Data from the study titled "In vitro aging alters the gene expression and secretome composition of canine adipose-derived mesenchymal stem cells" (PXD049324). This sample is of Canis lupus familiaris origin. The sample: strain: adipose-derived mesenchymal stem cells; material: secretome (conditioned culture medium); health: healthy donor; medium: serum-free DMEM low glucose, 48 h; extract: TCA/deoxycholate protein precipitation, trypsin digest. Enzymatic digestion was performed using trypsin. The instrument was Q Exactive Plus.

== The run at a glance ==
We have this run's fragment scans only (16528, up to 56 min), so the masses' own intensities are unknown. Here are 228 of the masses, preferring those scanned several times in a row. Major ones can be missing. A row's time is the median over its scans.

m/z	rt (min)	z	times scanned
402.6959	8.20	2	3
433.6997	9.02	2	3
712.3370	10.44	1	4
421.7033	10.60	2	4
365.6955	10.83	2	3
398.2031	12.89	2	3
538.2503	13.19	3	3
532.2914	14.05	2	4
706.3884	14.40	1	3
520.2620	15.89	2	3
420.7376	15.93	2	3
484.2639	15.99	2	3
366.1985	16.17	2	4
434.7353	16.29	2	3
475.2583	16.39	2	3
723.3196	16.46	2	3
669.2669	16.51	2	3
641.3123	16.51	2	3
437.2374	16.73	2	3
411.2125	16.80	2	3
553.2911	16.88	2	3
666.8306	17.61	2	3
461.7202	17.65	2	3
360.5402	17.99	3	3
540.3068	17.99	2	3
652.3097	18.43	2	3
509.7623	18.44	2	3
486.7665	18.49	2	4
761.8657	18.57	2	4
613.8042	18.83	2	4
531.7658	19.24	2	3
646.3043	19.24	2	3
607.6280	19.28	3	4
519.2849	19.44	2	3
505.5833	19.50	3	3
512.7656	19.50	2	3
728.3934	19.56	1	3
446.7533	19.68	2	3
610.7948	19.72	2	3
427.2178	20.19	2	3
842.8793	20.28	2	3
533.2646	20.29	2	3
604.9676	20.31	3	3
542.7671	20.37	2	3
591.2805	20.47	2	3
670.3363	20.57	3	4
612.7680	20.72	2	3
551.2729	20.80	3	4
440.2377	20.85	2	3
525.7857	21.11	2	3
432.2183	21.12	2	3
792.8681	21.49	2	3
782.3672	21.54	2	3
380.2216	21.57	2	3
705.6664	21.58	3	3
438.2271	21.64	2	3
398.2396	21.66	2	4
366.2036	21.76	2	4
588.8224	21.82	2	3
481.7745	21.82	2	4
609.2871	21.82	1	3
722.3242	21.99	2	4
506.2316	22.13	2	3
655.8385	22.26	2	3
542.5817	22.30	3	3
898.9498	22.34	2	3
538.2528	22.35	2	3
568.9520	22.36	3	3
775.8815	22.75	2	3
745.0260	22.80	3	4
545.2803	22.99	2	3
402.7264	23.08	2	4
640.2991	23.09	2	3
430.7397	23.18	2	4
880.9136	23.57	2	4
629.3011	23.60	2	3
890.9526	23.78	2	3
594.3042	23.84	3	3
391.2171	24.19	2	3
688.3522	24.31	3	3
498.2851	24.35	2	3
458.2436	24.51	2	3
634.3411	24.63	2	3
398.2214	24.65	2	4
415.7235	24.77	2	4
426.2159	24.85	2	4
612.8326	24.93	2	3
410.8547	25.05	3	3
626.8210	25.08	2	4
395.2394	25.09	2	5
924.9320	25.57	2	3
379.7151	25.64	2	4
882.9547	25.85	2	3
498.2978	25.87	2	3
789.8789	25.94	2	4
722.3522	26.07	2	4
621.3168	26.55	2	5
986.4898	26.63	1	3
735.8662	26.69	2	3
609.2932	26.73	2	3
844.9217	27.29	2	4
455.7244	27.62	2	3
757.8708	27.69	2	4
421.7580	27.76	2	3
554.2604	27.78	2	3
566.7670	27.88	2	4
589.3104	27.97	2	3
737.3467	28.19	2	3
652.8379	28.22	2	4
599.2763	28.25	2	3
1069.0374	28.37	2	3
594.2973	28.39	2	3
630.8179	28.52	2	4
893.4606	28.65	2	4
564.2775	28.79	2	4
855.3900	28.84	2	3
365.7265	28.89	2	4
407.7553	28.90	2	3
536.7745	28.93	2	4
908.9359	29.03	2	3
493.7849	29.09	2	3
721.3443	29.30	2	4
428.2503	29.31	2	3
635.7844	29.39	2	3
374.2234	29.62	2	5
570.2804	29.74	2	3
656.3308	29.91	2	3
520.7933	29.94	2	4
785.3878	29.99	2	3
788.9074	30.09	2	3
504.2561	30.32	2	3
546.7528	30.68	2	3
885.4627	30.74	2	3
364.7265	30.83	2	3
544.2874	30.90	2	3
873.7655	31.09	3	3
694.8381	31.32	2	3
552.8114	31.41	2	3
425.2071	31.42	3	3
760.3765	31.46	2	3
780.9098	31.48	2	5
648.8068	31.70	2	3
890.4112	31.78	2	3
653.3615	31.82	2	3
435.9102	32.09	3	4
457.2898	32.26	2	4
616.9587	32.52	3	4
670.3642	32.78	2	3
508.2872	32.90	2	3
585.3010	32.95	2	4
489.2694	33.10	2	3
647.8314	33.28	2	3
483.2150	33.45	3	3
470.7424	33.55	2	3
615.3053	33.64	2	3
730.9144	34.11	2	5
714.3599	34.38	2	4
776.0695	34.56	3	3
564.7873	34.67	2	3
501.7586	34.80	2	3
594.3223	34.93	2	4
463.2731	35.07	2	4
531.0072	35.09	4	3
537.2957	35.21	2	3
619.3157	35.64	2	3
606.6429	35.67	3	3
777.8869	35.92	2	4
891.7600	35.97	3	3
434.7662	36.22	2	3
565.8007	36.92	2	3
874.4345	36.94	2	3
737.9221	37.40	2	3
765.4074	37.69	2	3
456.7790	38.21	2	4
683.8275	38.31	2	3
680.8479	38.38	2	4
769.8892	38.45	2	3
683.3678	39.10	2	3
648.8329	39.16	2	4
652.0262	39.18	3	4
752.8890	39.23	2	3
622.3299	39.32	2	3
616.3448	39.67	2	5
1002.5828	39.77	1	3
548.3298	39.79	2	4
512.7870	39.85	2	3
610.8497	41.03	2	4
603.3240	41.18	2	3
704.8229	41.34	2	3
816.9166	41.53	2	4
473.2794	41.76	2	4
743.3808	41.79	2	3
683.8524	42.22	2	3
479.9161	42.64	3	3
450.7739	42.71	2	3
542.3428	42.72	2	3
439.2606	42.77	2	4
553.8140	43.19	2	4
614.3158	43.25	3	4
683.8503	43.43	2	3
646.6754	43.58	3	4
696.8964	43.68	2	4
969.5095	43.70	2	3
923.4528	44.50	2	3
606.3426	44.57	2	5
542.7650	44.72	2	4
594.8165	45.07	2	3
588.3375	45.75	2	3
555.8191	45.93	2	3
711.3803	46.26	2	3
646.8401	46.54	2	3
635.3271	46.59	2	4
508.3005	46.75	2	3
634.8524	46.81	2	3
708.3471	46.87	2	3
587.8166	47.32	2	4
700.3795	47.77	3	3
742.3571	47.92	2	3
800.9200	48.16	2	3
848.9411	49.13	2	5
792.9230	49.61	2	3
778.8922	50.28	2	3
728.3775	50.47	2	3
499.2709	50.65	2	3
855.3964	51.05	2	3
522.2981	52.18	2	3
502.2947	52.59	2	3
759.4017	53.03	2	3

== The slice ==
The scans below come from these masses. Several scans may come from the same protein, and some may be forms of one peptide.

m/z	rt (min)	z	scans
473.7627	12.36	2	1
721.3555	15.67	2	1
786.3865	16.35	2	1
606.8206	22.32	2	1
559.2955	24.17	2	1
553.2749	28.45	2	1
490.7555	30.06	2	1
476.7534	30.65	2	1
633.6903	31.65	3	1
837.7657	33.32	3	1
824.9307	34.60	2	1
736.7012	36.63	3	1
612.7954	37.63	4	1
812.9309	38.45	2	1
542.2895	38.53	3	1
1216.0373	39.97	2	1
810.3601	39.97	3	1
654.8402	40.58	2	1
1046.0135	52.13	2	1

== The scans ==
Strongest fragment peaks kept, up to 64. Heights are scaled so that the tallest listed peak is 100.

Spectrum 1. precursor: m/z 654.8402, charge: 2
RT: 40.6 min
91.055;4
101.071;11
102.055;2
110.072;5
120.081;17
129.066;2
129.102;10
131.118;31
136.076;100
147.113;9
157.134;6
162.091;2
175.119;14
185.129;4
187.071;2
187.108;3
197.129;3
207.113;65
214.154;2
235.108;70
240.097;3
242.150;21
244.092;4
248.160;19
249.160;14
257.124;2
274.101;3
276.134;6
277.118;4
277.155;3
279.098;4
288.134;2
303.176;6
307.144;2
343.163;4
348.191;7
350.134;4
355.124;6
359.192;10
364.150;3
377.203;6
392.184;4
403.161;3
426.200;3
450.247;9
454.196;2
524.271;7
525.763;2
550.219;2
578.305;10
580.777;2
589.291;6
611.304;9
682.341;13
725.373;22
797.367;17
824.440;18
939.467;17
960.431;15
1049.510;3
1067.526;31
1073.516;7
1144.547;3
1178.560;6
Call: LQQDVFQFQR 99%
Protein: Golgi membrane protein 1 (GOLM1, A0A8P0TF74)
Ion assignments: [(175.12, "y1 +R"), (303.18, "y2 +Q"), (450.25, "y3 +F"), (578.31, "y4 +Q"), (725.37, "y5 +F"), (824.44, "y6 +V"), (939.47, "y7 +D"), (1067.53, "y8 +Q"), (242.15, "b2 +LQ"), (1049.51, "y8-H2O"), (1178.56, "y9-NH3"), (589.29, "y9-H2O(2+)"), (214.15, "a2"), (343.16, "QDV internal"), (101.07, "Imm-Q"), (120.08, "Imm-F")]
Apparently also in the isolation window: YALYDASFETK (2+, m/z 654.31): y1 147.11, b2 235.11, y2 248.16, b3 348.19, y3 377.20, y4 524.27, y5 611.30, y6 682.34, y7 797.37, y8 960.43, y9 1073.52, y10 1144.55

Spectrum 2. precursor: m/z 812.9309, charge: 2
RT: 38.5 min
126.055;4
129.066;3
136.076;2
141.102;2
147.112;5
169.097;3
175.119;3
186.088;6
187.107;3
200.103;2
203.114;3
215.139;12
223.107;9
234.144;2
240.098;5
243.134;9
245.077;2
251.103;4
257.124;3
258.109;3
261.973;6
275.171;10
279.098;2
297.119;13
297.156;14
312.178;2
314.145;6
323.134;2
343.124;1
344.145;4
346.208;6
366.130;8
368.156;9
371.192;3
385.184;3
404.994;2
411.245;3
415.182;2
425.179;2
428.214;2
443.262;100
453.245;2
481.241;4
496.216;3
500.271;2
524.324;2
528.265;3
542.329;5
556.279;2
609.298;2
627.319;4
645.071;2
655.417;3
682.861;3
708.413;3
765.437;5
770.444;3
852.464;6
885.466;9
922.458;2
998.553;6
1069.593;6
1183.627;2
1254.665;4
Call: LEQGQAIDDLVPAQK 99%
Protein: Creatine kinase B-type (CKB, P05124)
Ion assignments: [(147.11, "y1 +K"), (275.17, "y2 +Q"), (346.21, "y3 +A"), (443.26, "y4 +P"), (542.33, "y5 +V"), (655.42, "y6 +L"), (770.44, "y7 +D"), (885.47, "y8 +D"), (998.55, "y9 +I"), (1069.59, "y10 +A"), (1254.67, "y12 +GQ"), (243.13, "b2 +LE"), (371.19, "b3 +Q"), (428.21, "b4 +G"), (556.28, "b5 +Q"), (627.32, "b6 +A"), (682.86, "y13-H2O(2+)"), (609.30, "b6-H2O"), (215.14, "a2"), (141.10, "PA-CO internal"), (169.10, "PA internal"), (186.09, "QG internal"), (200.10, "QA internal"), (240.10, "EQ-H2O internal"), (257.12, "GQA internal"), (258.11, "EQ internal"), (297.16, "PAQ internal"), (314.15, "QGQ internal"), (344.15, "IDD internal"), (385.18, "QGQA internal"), (415.18, "AIDD internal")]

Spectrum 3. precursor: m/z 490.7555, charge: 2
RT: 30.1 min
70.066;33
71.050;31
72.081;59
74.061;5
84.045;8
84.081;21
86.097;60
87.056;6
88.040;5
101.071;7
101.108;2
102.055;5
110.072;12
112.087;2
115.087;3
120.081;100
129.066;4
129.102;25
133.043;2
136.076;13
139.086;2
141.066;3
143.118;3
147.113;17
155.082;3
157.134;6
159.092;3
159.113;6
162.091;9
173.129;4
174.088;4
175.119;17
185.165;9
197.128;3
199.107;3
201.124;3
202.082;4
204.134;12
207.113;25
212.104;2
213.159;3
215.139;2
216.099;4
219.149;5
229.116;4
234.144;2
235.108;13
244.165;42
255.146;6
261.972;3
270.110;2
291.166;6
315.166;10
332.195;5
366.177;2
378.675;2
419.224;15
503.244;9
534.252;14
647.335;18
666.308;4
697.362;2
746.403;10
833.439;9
Call: FSVLDSQGK 99%
Protein: UDP-glucose glycoprotein glucosyltransferase 1 (UGGT1, A0A8C0N6B9)
Ion assignments: [(147.11, "y1 +K"), (204.13, "y2 +G"), (332.20, "y3 +Q"), (419.22, "y4 +S"), (534.25, "y5 +D"), (647.34, "y6 +L"), (746.40, "y7 +V"), (833.44, "y8 +S"), (235.11, "b2 +FS"), (129.10, "y1-H2O"), (315.17, "y3-NH3"), (207.11, "a2"), (185.17, "VL-CO internal"), (201.12, "LD-CO internal"), (213.16, "VL internal"), (216.10, "SQ internal"), (229.12, "LD internal"), (72.08, "Imm-V"), (84.05, "Imm-Q-NH3"), (84.08, "Imm-K-NH3"), (86.10, "Imm-L/I"), (88.04, "Imm-D"), (101.07, "Imm-Q"), (101.11, "Imm-K"), (120.08, "Imm-F")]

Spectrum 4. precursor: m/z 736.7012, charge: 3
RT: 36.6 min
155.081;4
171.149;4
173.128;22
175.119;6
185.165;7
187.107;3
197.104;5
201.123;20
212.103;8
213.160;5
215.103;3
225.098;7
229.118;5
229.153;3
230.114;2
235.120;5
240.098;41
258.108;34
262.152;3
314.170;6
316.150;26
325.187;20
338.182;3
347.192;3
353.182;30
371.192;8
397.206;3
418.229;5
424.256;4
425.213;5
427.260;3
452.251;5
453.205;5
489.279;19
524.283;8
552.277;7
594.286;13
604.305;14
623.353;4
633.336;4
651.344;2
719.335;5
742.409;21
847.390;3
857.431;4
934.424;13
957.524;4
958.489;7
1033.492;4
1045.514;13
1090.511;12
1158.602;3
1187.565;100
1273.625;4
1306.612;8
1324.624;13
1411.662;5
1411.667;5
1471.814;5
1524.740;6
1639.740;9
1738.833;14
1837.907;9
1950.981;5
Call: EQIVVDLSHPGVSQDDQVSR 99%
Protein: UDP-glucose 6-dehydrogenase (UGDH, A0A8P0NW90)
Ion assignments: [(175.12, "y1 +R"), (262.15, "y2 +S"), (489.28, "y4 +QV"), (604.31, "y5 +D"), (719.34, "y6 +D"), (847.39, "y7 +Q"), (934.42, "y8 +S"), (1033.49, "y9 +V"), (1090.51, "y10 +G"), (1187.57, "y11 +P"), (594.29, "y11(2+)"), (1324.62, "y12 +H"), (1411.66, "y13 +S"), (1524.74, "y14 +L"), (1738.83, "y16 +VD"), (1837.91, "y17 +V"), (1950.98, "y18 +I"), (258.11, "b2 +EQ"), (371.19, "b3 +I"), (1306.61, "y12-H2O"), (240.10, "b2-H2O"), (353.18, "b3-H2O"), (452.25, "b4-H2O"), (230.11, "a2"), (155.08, "PG internal"), (173.13, "LS-CO internal"), (185.17, "IV-CO internal"), (187.11, "VS internal"), (197.10, "SH-CO internal"), (201.12, "LS internal"), (213.16, "IV internal"), (215.10, "VD internal"), (225.10, "SH internal"), (229.12, "DL internal"), (235.12, "HP internal"), (314.17, "VVD internal"), (316.15, "DLS internal"), (338.18, "LSH internal")]

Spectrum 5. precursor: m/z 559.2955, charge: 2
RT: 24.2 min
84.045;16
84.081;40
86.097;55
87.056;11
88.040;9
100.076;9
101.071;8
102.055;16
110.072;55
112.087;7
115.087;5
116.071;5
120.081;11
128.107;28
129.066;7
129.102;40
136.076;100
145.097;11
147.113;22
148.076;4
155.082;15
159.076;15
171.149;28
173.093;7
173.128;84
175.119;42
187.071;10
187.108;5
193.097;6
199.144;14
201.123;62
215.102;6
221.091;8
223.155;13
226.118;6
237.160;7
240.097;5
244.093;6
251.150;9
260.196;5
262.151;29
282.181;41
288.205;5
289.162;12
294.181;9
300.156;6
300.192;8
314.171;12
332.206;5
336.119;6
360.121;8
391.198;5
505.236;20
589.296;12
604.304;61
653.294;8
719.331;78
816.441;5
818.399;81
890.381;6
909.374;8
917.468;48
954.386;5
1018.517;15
Call: VTVVDVNESR 99%
Protein: UDP-glucose 6-dehydrogenase (UGDH, A0A8P0NW90)
Ion assignments: [(175.12, "y1 +R"), (262.15, "y2 +S"), (391.20, "y3 +E"), (505.24, "y4 +N"), (604.30, "y5 +V"), (719.33, "y6 +D"), (818.40, "y7 +V"), (917.47, "y8 +V"), (1018.52, "y9 +T"), (201.12, "b2 +VT"), (300.19, "b3 +V"), (282.18, "b3-H2O"), (173.13, "a2"), (171.15, "VV-CO internal"), (187.11, "VD-CO internal"), (199.14, "VV internal"), (215.10, "VD internal"), (244.09, "NE internal"), (314.17, "VVD internal"), (84.05, "Imm-E-H2O"), (87.06, "Imm-N"), (88.04, "Imm-D"), (102.06, "Imm-E"), (112.09, "Imm-R-NH3")]

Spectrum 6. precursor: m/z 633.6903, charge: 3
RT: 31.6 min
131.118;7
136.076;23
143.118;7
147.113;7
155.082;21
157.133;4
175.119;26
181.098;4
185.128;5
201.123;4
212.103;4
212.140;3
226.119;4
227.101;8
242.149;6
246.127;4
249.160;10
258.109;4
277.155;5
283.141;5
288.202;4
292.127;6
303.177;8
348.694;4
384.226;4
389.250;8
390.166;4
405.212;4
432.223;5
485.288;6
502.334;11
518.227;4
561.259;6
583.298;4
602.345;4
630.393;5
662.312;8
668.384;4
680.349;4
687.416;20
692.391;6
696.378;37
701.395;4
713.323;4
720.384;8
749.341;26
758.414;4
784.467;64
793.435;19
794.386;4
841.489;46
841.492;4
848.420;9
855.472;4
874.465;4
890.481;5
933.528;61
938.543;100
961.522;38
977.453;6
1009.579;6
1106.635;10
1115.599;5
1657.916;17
Call: LQSRPGGPPAPGPGQLTLR 99%
Protein: Synaptic vesicle membrane protein VAT-1 homolog (VAT1, A0A8C0LX65)
Ion assignments: [(175.12, "y1 +R"), (288.20, "y2 +L"), (389.25, "y3 +T"), (502.33, "y4 +L"), (630.39, "y5 +Q"), (687.42, "y6 +G"), (784.47, "y7 +P"), (841.49, "y8 +G"), (938.54, "y9 +P"), (1009.58, "y10 +A"), (1106.64, "y11 +P"), (602.35, "y12(2+) +P"), (1657.92, "y17"), (242.15, "b2 +LQ"), (485.29, "b4 +SR"), (696.38, "b7 +PGG"), (348.69, "b7(2+)"), (793.44, "b8 +P"), (890.48, "b9 +P"), (961.52, "b10 +A"), (1115.60, "b12 +PG"), (384.23, "y7-NH3(2+)"), (668.38, "a7"), (933.53, "a10"), (155.08, "PG internal"), (212.10, "PGG internal"), (226.12, "APG internal"), (283.14, "PGQ internal")]

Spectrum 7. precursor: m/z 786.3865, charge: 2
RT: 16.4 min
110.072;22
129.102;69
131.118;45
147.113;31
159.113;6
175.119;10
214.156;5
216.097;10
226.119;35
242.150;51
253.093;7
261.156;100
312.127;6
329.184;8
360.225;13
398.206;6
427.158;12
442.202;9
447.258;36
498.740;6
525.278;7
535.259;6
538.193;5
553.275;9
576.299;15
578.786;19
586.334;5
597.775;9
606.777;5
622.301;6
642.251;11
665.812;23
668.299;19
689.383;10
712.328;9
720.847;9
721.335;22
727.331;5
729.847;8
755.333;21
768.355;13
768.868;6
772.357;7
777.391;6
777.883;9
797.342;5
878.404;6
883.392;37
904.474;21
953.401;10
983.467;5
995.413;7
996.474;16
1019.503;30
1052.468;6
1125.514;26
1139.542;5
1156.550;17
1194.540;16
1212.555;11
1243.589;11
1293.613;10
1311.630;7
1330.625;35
Call: IQSSHDSQLESVNK 99%
Protein: Golgi membrane protein 1 (GOLM1, A0A8P0TF74)
Ion assignments: [(147.11, "y1 +K"), (261.16, "y2 +N"), (360.23, "y3 +V"), (447.26, "y4 +S"), (576.30, "y5 +E"), (689.38, "y6 +L"), (904.47, "y8 +SQ"), (1019.50, "y9 +D"), (1156.55, "y10 +H"), (578.79, "y10(2+)"), (1243.59, "y11 +S"), (622.30, "y11(2+)"), (1330.63, "y12 +S"), (665.81, "y12(2+)"), (729.85, "y13(2+) +Q"), (242.15, "b2 +IQ"), (329.18, "b3 +S"), (553.28, "b5 +SH"), (668.30, "b6 +D"), (755.33, "b7 +S"), (883.39, "b8 +Q"), (442.20, "b8(2+)"), (996.47, "b9 +L"), (498.74, "b9(2+)"), (1125.51, "b10 +E"), (1212.56, "b11 +S"), (606.78, "b11(2+)"), (1311.63, "b12 +V"), (129.10, "y1-H2O"), (1139.54, "y10-NH3"), (720.85, "y13-H2O(2+)"), (721.34, "y13-NH3(2+)"), (398.21, "b4-H2O"), (535.26, "b5-H2O"), (1194.54, "b11-H2O"), (597.78, "b11-H2O(2+)"), (1293.61, "b12-H2O"), (214.16, "a2"), (525.28, "a5"), (777.39, "p-H2O(2+)"), (777.88, "p-NH3(2+)"), (216.10, "QS internal"), (253.09, "HD internal"), (427.16, "SSHD internal"), (110.07, "Imm-H")]

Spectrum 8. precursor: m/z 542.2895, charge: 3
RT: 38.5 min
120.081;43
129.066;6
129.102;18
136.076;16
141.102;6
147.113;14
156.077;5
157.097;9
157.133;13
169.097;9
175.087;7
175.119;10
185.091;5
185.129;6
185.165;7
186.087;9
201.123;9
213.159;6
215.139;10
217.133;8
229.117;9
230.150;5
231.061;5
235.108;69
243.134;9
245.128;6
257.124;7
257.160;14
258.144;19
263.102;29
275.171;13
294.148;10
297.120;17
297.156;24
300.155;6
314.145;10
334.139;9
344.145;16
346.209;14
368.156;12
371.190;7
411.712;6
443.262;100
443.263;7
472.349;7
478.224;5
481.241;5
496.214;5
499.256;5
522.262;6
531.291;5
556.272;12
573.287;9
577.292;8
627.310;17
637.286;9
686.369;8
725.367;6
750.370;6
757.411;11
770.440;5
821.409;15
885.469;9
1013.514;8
Same neutral mass as scan 2, in a different charge state and at about the same time. The peaks in common include scan 2's b5, b6, y1, y2, y3, y4, y7 and y8.
Call: LEQGQAIDDLVPAQK 99%
Protein: Creatine kinase B-type (CKB, P05124)
Ion assignments: [(147.11, "y1 +K"), (275.17, "y2 +Q"), (346.21, "y3 +A"), (443.26, "y4 +P"), (770.44, "y7 +DLV"), (885.47, "y8 +D"), (243.13, "b2 +LE"), (371.19, "b3 +Q"), (556.27, "b5 +GQ"), (627.31, "b6 +A"), (129.10, "y1-H2O"), (257.16, "y2-H2O"), (258.14, "y2-NH3"), (215.14, "a2"), (257.12, "GQA internal"), (297.16, "PAQ internal"), (300.16, "AID internal"), (314.15, "QGQ internal"), (344.15, "IDD internal")]

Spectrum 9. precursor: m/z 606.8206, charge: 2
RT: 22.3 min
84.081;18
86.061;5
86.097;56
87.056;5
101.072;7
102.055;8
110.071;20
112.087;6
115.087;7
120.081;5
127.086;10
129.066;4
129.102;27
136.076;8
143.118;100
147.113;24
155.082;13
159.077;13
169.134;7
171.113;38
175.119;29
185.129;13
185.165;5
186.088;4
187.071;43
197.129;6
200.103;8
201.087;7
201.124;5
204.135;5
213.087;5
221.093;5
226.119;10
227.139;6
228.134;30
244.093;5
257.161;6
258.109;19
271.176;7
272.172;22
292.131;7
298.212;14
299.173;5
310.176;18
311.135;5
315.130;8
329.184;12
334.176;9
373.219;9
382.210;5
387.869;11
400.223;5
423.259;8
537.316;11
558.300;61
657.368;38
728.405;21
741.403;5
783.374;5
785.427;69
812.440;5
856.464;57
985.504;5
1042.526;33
Call: GIGEAGAVGQTPR 99%
Protein: Golgi membrane protein 1 (GOLM1, A0A8P0TF74)
Ion assignments: [(175.12, "y1 +R"), (272.17, "y2 +P"), (373.22, "y3 +T"), (558.30, "y5 +GQ"), (657.37, "y6 +V"), (329.18, "y6(2+)"), (728.41, "y7 +A"), (785.43, "y8 +G"), (856.46, "y9 +A"), (985.50, "y10 +E"), (1042.53, "y11 +G"), (171.11, "b2 +GI"), (228.13, "b3 +G"), (143.12, "a2"), (129.07, "AG internal"), (159.08, "GE-CO internal"), (186.09, "GQ internal"), (187.07, "GE internal"), (200.10, "AGA internal"), (201.09, "EA internal"), (258.11, "GEA internal"), (299.17, "AGAV internal"), (315.13, "GEAG internal"), (86.10, "Imm-L/I"), (101.07, "Imm-Q"), (102.06, "Imm-E"), (112.09, "Imm-R-NH3")]

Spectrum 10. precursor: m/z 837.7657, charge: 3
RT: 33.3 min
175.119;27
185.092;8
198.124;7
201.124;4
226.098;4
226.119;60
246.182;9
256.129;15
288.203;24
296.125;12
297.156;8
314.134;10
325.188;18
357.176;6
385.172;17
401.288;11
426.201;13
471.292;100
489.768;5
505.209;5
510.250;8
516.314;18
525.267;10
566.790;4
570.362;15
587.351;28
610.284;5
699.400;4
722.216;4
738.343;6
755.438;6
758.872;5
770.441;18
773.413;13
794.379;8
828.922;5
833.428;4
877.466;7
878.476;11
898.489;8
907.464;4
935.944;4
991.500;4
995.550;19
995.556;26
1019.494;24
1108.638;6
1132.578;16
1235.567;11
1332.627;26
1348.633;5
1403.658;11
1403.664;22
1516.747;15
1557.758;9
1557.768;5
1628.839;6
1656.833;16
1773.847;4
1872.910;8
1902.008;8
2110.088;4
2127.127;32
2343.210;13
Call: APSEPQPRPQEADLPQAEVPQVK 98%
Protein: Golgi membrane protein 1 (GOLM1, A0A8P0TF74)
Ion assignments: [(246.18, "y2 +VK"), (471.29, "y4 +PQ"), (570.36, "y5 +V"), (699.40, "y6 +E"), (770.44, "y7 +A"), (995.55, "y9 +PQ"), (1108.64, "y10 +L"), (1902.01, "y17"), (2127.13, "y19 +PQ"), (2343.21, "y21 +SE"), (256.13, "b3 +APS"), (385.17, "b4 +E"), (610.28, "b6 +PQ"), (1403.66, "b13"), (1516.75, "b14 +L"), (758.87, "b14(2+)"), (489.77, "y9-NH3(2+)"), (2110.09, "y19-NH3"), (357.18, "a4"), (296.13, "PSE-H2O internal"), (297.16, "PQA internal"), (314.13, "PSE internal"), (325.19, "VPQ internal"), (426.20, "PQEA internal"), (525.27, "PQAEV internal")]

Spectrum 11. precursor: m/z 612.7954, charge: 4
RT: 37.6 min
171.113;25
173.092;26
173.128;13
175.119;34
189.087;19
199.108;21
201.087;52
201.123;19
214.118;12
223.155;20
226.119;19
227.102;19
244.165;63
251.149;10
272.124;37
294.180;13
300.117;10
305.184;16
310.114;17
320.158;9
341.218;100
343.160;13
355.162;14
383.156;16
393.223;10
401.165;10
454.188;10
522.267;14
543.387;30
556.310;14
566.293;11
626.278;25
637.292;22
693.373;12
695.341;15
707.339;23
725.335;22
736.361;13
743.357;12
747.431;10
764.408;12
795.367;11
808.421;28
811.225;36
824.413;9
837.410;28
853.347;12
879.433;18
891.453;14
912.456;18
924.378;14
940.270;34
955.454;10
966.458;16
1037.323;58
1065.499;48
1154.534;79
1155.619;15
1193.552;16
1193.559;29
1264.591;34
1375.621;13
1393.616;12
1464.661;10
Call: EAAEAATVVAAAEAGAGEDAHSQPPK 99%
Protein: Synaptic vesicle membrane protein VAT-1 homolog (VAT1, A0A8C0LX65)
Ion assignments: [(244.17, "y2 +PK"), (341.22, "y3 +P"), (171.11, "y3(2+)"), (556.31, "y5 +SQ"), (693.37, "y6 +H"), (764.41, "y7 +A"), (879.43, "y8 +D"), (1065.50, "y10 +GE"), (1193.55, "y12 +GA"), (1264.59, "y13 +A"), (1464.66, "y15 +AE"), (201.09, "b2 +EA"), (272.12, "b3 +A"), (401.17, "b4 +E"), (743.36, "b8"), (1375.62, "y14-H2O"), (795.37, "y17-NH3(2+)"), (383.16, "b4-H2O"), (454.19, "b5-H2O"), (626.28, "b7-H2O"), (824.41, "b9-H2O"), (173.09, "a2"), (173.13, "TV-CO internal"), (201.12, "TV internal"), (214.12, "AAA internal"), (226.12, "QP internal"), (343.16, "AAEA internal")]

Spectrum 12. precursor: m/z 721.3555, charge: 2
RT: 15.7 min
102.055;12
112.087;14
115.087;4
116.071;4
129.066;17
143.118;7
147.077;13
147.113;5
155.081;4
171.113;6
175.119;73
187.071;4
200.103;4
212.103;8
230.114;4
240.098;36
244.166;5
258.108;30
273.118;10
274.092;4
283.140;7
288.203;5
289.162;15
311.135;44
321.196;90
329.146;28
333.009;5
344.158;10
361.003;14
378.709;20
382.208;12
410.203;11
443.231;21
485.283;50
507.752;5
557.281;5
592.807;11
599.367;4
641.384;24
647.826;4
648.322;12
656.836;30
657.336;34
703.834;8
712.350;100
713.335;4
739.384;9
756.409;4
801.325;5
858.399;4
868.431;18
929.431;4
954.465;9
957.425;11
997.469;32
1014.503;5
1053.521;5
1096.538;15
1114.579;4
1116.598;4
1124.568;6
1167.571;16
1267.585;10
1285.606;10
Call: EQAVEEDRPVGGR 99%
Protein: Golgi membrane protein 1 (GOLM1, A0A8P0TF74)
Ion assignments: [(175.12, "y1 +R"), (289.16, "y3 +GG"), (485.28, "y5 +PV"), (641.38, "y6 +R"), (321.20, "y6(2+)"), (756.41, "y7 +D"), (378.71, "y7(2+)"), (443.23, "y8(2+) +E"), (1014.50, "y9 +E"), (507.75, "y9(2+)"), (557.28, "y10(2+) +V"), (592.81, "y11(2+) +A"), (656.84, "y12(2+) +Q"), (258.11, "b2 +EQ"), (329.15, "b3 +A"), (801.33, "b7"), (957.43, "b8 +R"), (1267.59, "b12"), (739.38, "y7-NH3"), (868.43, "y8-NH3"), (997.47, "y9-NH3"), (1096.54, "y10-NH3"), (1167.57, "y11-NH3"), (647.83, "y12-H2O(2+)"), (648.32, "y12-NH3(2+)"), (240.10, "b2-H2O"), (311.14, "b3-H2O"), (410.20, "b4-H2O"), (102.06, "a1"), (230.11, "a2"), (929.43, "a8"), (712.35, "p-H2O(2+)"), (143.12, "AV-CO internal"), (171.11, "AV internal"), (200.10, "QA internal"), (112.09, "Imm-R-NH3"), (657.34, "y12(2+) iso1")]

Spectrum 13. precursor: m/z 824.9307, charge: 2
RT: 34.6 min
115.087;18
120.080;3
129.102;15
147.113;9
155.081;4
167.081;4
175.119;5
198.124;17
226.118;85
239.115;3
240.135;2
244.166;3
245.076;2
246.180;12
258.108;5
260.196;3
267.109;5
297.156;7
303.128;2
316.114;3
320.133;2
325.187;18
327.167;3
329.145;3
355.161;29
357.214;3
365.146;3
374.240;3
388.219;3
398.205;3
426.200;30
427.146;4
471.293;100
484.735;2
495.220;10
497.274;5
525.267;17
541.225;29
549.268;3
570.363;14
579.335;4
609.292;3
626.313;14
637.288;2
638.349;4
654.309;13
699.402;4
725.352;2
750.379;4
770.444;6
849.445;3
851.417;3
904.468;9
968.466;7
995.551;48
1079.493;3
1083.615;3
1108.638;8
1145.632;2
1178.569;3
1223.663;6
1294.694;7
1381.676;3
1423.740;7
Compared with scan 10, this peptide measures about 862.43 Da lighter. The peaks in common include scan 10's y2, y4, y5, y6, y7, y9 and y10. Shifted by that mass: scan 10's b13 to 541.23 (b5 here), b14 to 654.31 (b6 here).
Call: PQEADLPQAEVPQVK 99%
Protein: Golgi membrane protein 1 (GOLM1, A0A8P0TF74)
Ion assignments: [(147.11, "y1 +K"), (246.18, "y2 +V"), (374.24, "y3 +Q"), (471.29, "y4 +P"), (570.36, "y5 +V"), (699.40, "y6 +E"), (770.44, "y7 +A"), (995.55, "y9 +PQ"), (1108.64, "y10 +L"), (1223.66, "y11 +D"), (1294.69, "y12 +A"), (1423.74, "y13 +E"), (226.12, "b2 +PQ"), (355.16, "b3 +E"), (426.20, "b4 +A"), (541.23, "b5 +D"), (654.31, "b6 +L"), (1079.49, "b10"), (1178.57, "b11 +V"), (129.10, "y1-H2O"), (357.21, "y3-NH3"), (637.29, "b6-NH3"), (198.12, "a2"), (327.17, "a3"), (398.21, "a4"), (626.31, "a6"), (258.11, "QE internal"), (297.16, "PQA internal"), (316.11, "EAD internal"), (325.19, "VPQ internal"), (329.15, "QEA internal"), (525.27, "PQAEV internal")]

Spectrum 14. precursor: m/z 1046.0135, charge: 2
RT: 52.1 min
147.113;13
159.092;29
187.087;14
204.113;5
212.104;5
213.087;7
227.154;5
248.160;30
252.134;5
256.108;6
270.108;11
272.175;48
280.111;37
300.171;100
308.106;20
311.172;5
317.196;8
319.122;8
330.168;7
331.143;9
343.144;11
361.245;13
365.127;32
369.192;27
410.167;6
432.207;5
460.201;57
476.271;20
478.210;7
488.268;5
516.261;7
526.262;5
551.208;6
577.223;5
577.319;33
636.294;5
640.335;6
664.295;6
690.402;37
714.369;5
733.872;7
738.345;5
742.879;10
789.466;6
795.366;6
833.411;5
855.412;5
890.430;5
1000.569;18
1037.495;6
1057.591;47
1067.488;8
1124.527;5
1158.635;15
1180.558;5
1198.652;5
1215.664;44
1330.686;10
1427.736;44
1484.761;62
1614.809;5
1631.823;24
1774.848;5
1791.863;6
Call: IWC[Carbamidomethyl]FGPDGTGPNVLTDITK 99%
Protein: Elongation factor 2 (EEF2, A0A8C0MEW3)
Ion assignments: [(147.11, "y1 +K"), (248.16, "y2 +T"), (361.25, "y3 +I"), (476.27, "y4 +D"), (577.32, "y5 +T"), (690.40, "y6 +L"), (789.47, "y7 +V"), (1000.57, "y9 +PN"), (1057.59, "y10 +G"), (1158.64, "y11 +T"), (1215.66, "y12 +G"), (1330.69, "y13 +D"), (1427.74, "y14 +P"), (714.37, "y14(2+)"), (1484.76, "y15 +G"), (742.88, "y15(2+)"), (1631.82, "y16 +F"), (1791.86, "y17 +C[Carbamidomethyl]"), (300.17, "b2 +IW"), (460.20, "b3 +C[Carbamidomethyl]"), (664.30, "b5 +FG"), (733.87, "y15-H2O(2+)"), (1614.81, "y16-NH3"), (1774.85, "y17-NH3"), (272.18, "a2"), (432.21, "a3"), (636.29, "a5"), (1037.50, "p-NH3(2+)"), (212.10, "PN internal"), (213.09, "PD internal"), (270.11, "GPD internal"), (280.11, "C[Carbamidomethyl]F-CO internal"), (308.11, "C[Carbamidomethyl]F internal"), (311.17, "PNV internal"), (330.17, "LTD internal"), (365.13, "C[Carbamidomethyl]FG internal"), (551.21, "WC[Carbamidomethyl]FG internal"), (159.09, "Imm-W")]

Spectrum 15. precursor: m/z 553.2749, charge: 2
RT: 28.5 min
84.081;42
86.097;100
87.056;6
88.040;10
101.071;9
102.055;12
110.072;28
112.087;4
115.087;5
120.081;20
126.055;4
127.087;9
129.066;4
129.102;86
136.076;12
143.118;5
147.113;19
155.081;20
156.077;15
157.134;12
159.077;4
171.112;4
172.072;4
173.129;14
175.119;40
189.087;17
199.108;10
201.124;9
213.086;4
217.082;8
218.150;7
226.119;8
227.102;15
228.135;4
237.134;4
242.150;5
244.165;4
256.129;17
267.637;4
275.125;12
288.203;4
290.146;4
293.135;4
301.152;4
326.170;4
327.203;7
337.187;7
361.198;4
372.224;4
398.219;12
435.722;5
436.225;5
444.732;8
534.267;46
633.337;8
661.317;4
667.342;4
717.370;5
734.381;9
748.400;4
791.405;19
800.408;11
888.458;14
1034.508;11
Call: not identified

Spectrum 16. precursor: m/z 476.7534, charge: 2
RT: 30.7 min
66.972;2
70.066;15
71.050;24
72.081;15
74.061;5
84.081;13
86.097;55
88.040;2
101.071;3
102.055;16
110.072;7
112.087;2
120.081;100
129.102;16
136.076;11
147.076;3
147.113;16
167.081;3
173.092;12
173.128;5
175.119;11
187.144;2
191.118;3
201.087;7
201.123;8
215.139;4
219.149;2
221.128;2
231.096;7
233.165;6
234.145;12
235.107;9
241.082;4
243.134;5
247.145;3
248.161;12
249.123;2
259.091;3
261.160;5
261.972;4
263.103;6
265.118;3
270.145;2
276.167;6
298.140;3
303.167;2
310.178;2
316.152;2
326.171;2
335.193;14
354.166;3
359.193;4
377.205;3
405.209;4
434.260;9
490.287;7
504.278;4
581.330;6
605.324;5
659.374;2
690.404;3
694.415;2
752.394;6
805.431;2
Call: FDTVLETK 95%
Protein: Alpha-mannosidase (MAN2B1, A0A8C0TQU3)
Ion assignments: [(147.11, "y1 +K"), (248.16, "y2 +T"), (377.21, "y3 +E"), (490.29, "y4 +L"), (690.40, "y6 +TV"), (805.43, "y7 +D"), (263.10, "b2 +FD"), (129.10, "y1-H2O"), (359.19, "y3-H2O"), (235.11, "a2"), (173.13, "TV-CO internal"), (201.12, "TV internal"), (215.14, "LE-CO internal"), (231.10, "ET internal"), (243.13, "LE internal"), (298.14, "DTV-H2O internal"), (316.15, "DTV internal"), (72.08, "Imm-V"), (74.06, "Imm-T"), (84.08, "Imm-K-NH3"), (86.10, "Imm-L/I"), (88.04, "Imm-D"), (102.06, "Imm-E"), (120.08, "Imm-F")]
Apparently also in the isolation window: EELFVTSK (2+, m/z 476.75): y2 234.15, b2 259.09, y3 335.19, y4 434.26, y5 581.33, y6 694.42

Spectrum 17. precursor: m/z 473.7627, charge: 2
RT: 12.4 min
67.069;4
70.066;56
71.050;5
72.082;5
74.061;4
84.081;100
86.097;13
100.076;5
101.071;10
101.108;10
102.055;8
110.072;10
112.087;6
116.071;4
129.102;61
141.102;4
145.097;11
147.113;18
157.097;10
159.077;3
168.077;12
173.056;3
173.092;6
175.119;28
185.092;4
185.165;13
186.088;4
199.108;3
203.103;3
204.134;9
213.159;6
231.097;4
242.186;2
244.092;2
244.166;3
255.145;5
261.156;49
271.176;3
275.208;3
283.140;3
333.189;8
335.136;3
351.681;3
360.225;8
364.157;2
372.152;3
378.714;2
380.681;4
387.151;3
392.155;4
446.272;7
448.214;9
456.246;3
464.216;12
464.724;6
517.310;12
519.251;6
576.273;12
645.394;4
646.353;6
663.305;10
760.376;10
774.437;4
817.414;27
Call: KGNEAIASR at M+1 99%
Protein: Golgi membrane protein 1 (GOLM1, A0A8P0TF74)
Ion assignments: [(175.12, "y1 +R"), (333.19, "y3 +AS"), (446.27, "y4 +I"), (517.31, "y5 +A"), (646.35, "y6 +E"), (817.41, "y8 +GN"), (283.14, "b3-NH3"), (101.11, "a1"), (84.08, "Imm-K-NH3"), (86.10, "Imm-L/I"), (102.06, "Imm-E"), (112.09, "Imm-R-NH3")]

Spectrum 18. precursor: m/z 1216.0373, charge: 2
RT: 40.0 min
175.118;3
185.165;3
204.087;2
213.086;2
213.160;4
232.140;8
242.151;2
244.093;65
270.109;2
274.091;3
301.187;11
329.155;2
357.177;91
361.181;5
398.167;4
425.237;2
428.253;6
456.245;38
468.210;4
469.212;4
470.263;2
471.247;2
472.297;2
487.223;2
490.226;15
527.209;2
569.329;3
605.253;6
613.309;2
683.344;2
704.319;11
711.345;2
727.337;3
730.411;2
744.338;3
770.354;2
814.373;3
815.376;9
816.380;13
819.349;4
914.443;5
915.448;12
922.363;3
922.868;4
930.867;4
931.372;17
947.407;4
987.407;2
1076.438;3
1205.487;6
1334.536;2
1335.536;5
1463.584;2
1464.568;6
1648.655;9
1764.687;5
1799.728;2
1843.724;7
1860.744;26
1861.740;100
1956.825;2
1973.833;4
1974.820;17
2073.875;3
Call: DQLVIPDGQEEEEQDVDEEGR at M+2 99%
Protein: Golgi membrane protein 1 (GOLM1, A0A8P0TF74)
Ion assignments: [(175.12, "y1 +R"), (232.14, "y2 +G"), (361.18, "y3 +E"), (490.23, "y4 +E"), (605.25, "y5 +D"), (704.32, "y6 +V"), (819.35, "y7 +D"), (947.41, "y8 +Q"), (1076.44, "y9 +E"), (1205.49, "y10 +E"), (1334.54, "y11 +E"), (1463.58, "y12 +E"), (1648.66, "y14 +GQ"), (1860.74, "y16 +PD"), (930.87, "y16(2+)"), (1973.83, "y17 +I"), (987.41, "y17(2+)"), (244.09, "b2 +DQ"), (357.18, "b3 +L"), (456.25, "b4 +V"), (569.33, "b5 +I"), (1843.72, "y16-NH3"), (922.36, "y16-NH3(2+)"), (428.25, "a4"), (185.17, "LV-CO internal"), (213.09, "PD internal"), (213.16, "LV internal"), (242.15, "QL internal"), (270.11, "PDG internal"), (398.17, "PDGQ internal"), (425.24, "VIPD internal"), (527.21, "PDGQE internal"), (922.87, "y16-NH3(2+) iso1"), (931.37, "y16(2+) iso1"), (1335.54, "y11 iso1"), (1861.74, "y16 iso1"), (1974.82, "y17 iso1")]

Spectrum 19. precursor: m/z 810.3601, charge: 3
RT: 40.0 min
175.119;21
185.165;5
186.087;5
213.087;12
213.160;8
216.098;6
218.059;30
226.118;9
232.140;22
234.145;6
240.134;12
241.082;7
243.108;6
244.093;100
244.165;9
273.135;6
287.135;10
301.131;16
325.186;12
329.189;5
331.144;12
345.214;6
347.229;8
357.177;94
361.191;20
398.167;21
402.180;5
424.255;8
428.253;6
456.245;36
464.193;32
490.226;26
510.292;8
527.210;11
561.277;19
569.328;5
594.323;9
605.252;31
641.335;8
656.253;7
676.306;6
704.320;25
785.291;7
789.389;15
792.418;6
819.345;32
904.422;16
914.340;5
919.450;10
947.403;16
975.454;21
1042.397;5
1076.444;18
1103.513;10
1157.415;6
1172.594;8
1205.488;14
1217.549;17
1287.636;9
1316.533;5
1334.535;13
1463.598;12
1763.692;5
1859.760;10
Call: DQLVIPDGQEEEEQDVDEEGR 99%
Protein: Golgi membrane protein 1 (GOLM1, A0A8P0TF74)
Ion assignments: [(175.12, "y1 +R"), (232.14, "y2 +G"), (490.23, "y4 +EE"), (605.25, "y5 +D"), (704.32, "y6 +V"), (819.35, "y7 +D"), (947.40, "y8 +Q"), (1076.44, "y9 +E"), (1205.49, "y10 +E"), (1334.54, "y11 +E"), (1763.69, "y15"), (244.09, "b2 +DQ"), (357.18, "b3 +L"), (456.25, "b4 +V"), (569.33, "b5 +I"), (1316.53, "y11-H2O"), (216.10, "a2"), (428.25, "a4"), (185.17, "LV-CO internal"), (186.09, "GQ internal"), (213.09, "PD internal"), (213.16, "LV internal"), (398.17, "PDGQ internal"), (527.21, "PDGQE internal"), (656.25, "PDGQEE internal")]

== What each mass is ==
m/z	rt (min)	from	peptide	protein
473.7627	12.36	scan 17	KGNEAIASR at M+1	GOLM1
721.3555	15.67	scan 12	EQAVEEDRPVGGR	GOLM1
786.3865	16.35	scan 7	IQSSHDSQLESVNK	GOLM1
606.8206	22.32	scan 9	GIGEAGAVGQTPR	GOLM1
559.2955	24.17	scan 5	VTVVDVNESR	UGDH
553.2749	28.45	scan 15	not assigned	-
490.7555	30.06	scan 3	FSVLDSQGK	UGGT1
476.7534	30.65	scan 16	FDTVLETK	MAN2B1
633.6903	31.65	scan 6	LQSRPGGPPAPGPGQLTLR	VAT1
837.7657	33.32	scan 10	APSEPQPRPQEADLPQAEVPQVK	GOLM1
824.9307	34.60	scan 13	PQEADLPQAEVPQVK	GOLM1
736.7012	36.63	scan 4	EQIVVDLSHPGVSQDDQVSR	UGDH
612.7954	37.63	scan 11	EAAEAATVVAAAEAGAGEDAHSQPPK	VAT1
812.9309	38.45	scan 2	LEQGQAIDDLVPAQK	CKB
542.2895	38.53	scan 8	LEQGQAIDDLVPAQK	CKB
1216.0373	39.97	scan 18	DQLVIPDGQEEEEQDVDEEGR at M+2	GOLM1
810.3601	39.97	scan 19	DQLVIPDGQEEEEQDVDEEGR	GOLM1
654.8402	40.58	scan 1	LQQDVFQFQR	GOLM1
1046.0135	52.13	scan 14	IWC[Carbamidomethyl]FGPDGTGPNVLTDITK	EEF2

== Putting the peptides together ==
- Scans 1, 7, 9, 10, 12, 13, 17, 18 and 19: 8 peptides of Golgi membrane protein 1 (GOLM1, A0A8P0TF74). These scans cover residues 100-113, 150-159, 196-204, 218-240, 296-321 and 341-361 of its 422 residues.
- Scans 4 and 5: 2 peptides of UDP-glucose 6-dehydrogenase (UGDH, A0A8P0NW90). These scans cover residues 77-86 and 419-438 of its 539 residues.
- Scans 6 and 11: 2 peptides of Synaptic vesicle membrane protein VAT-1 homolog (VAT1, A0A8C0LX65). These scans cover residues 6-31 and 71-89 of its 400 residues.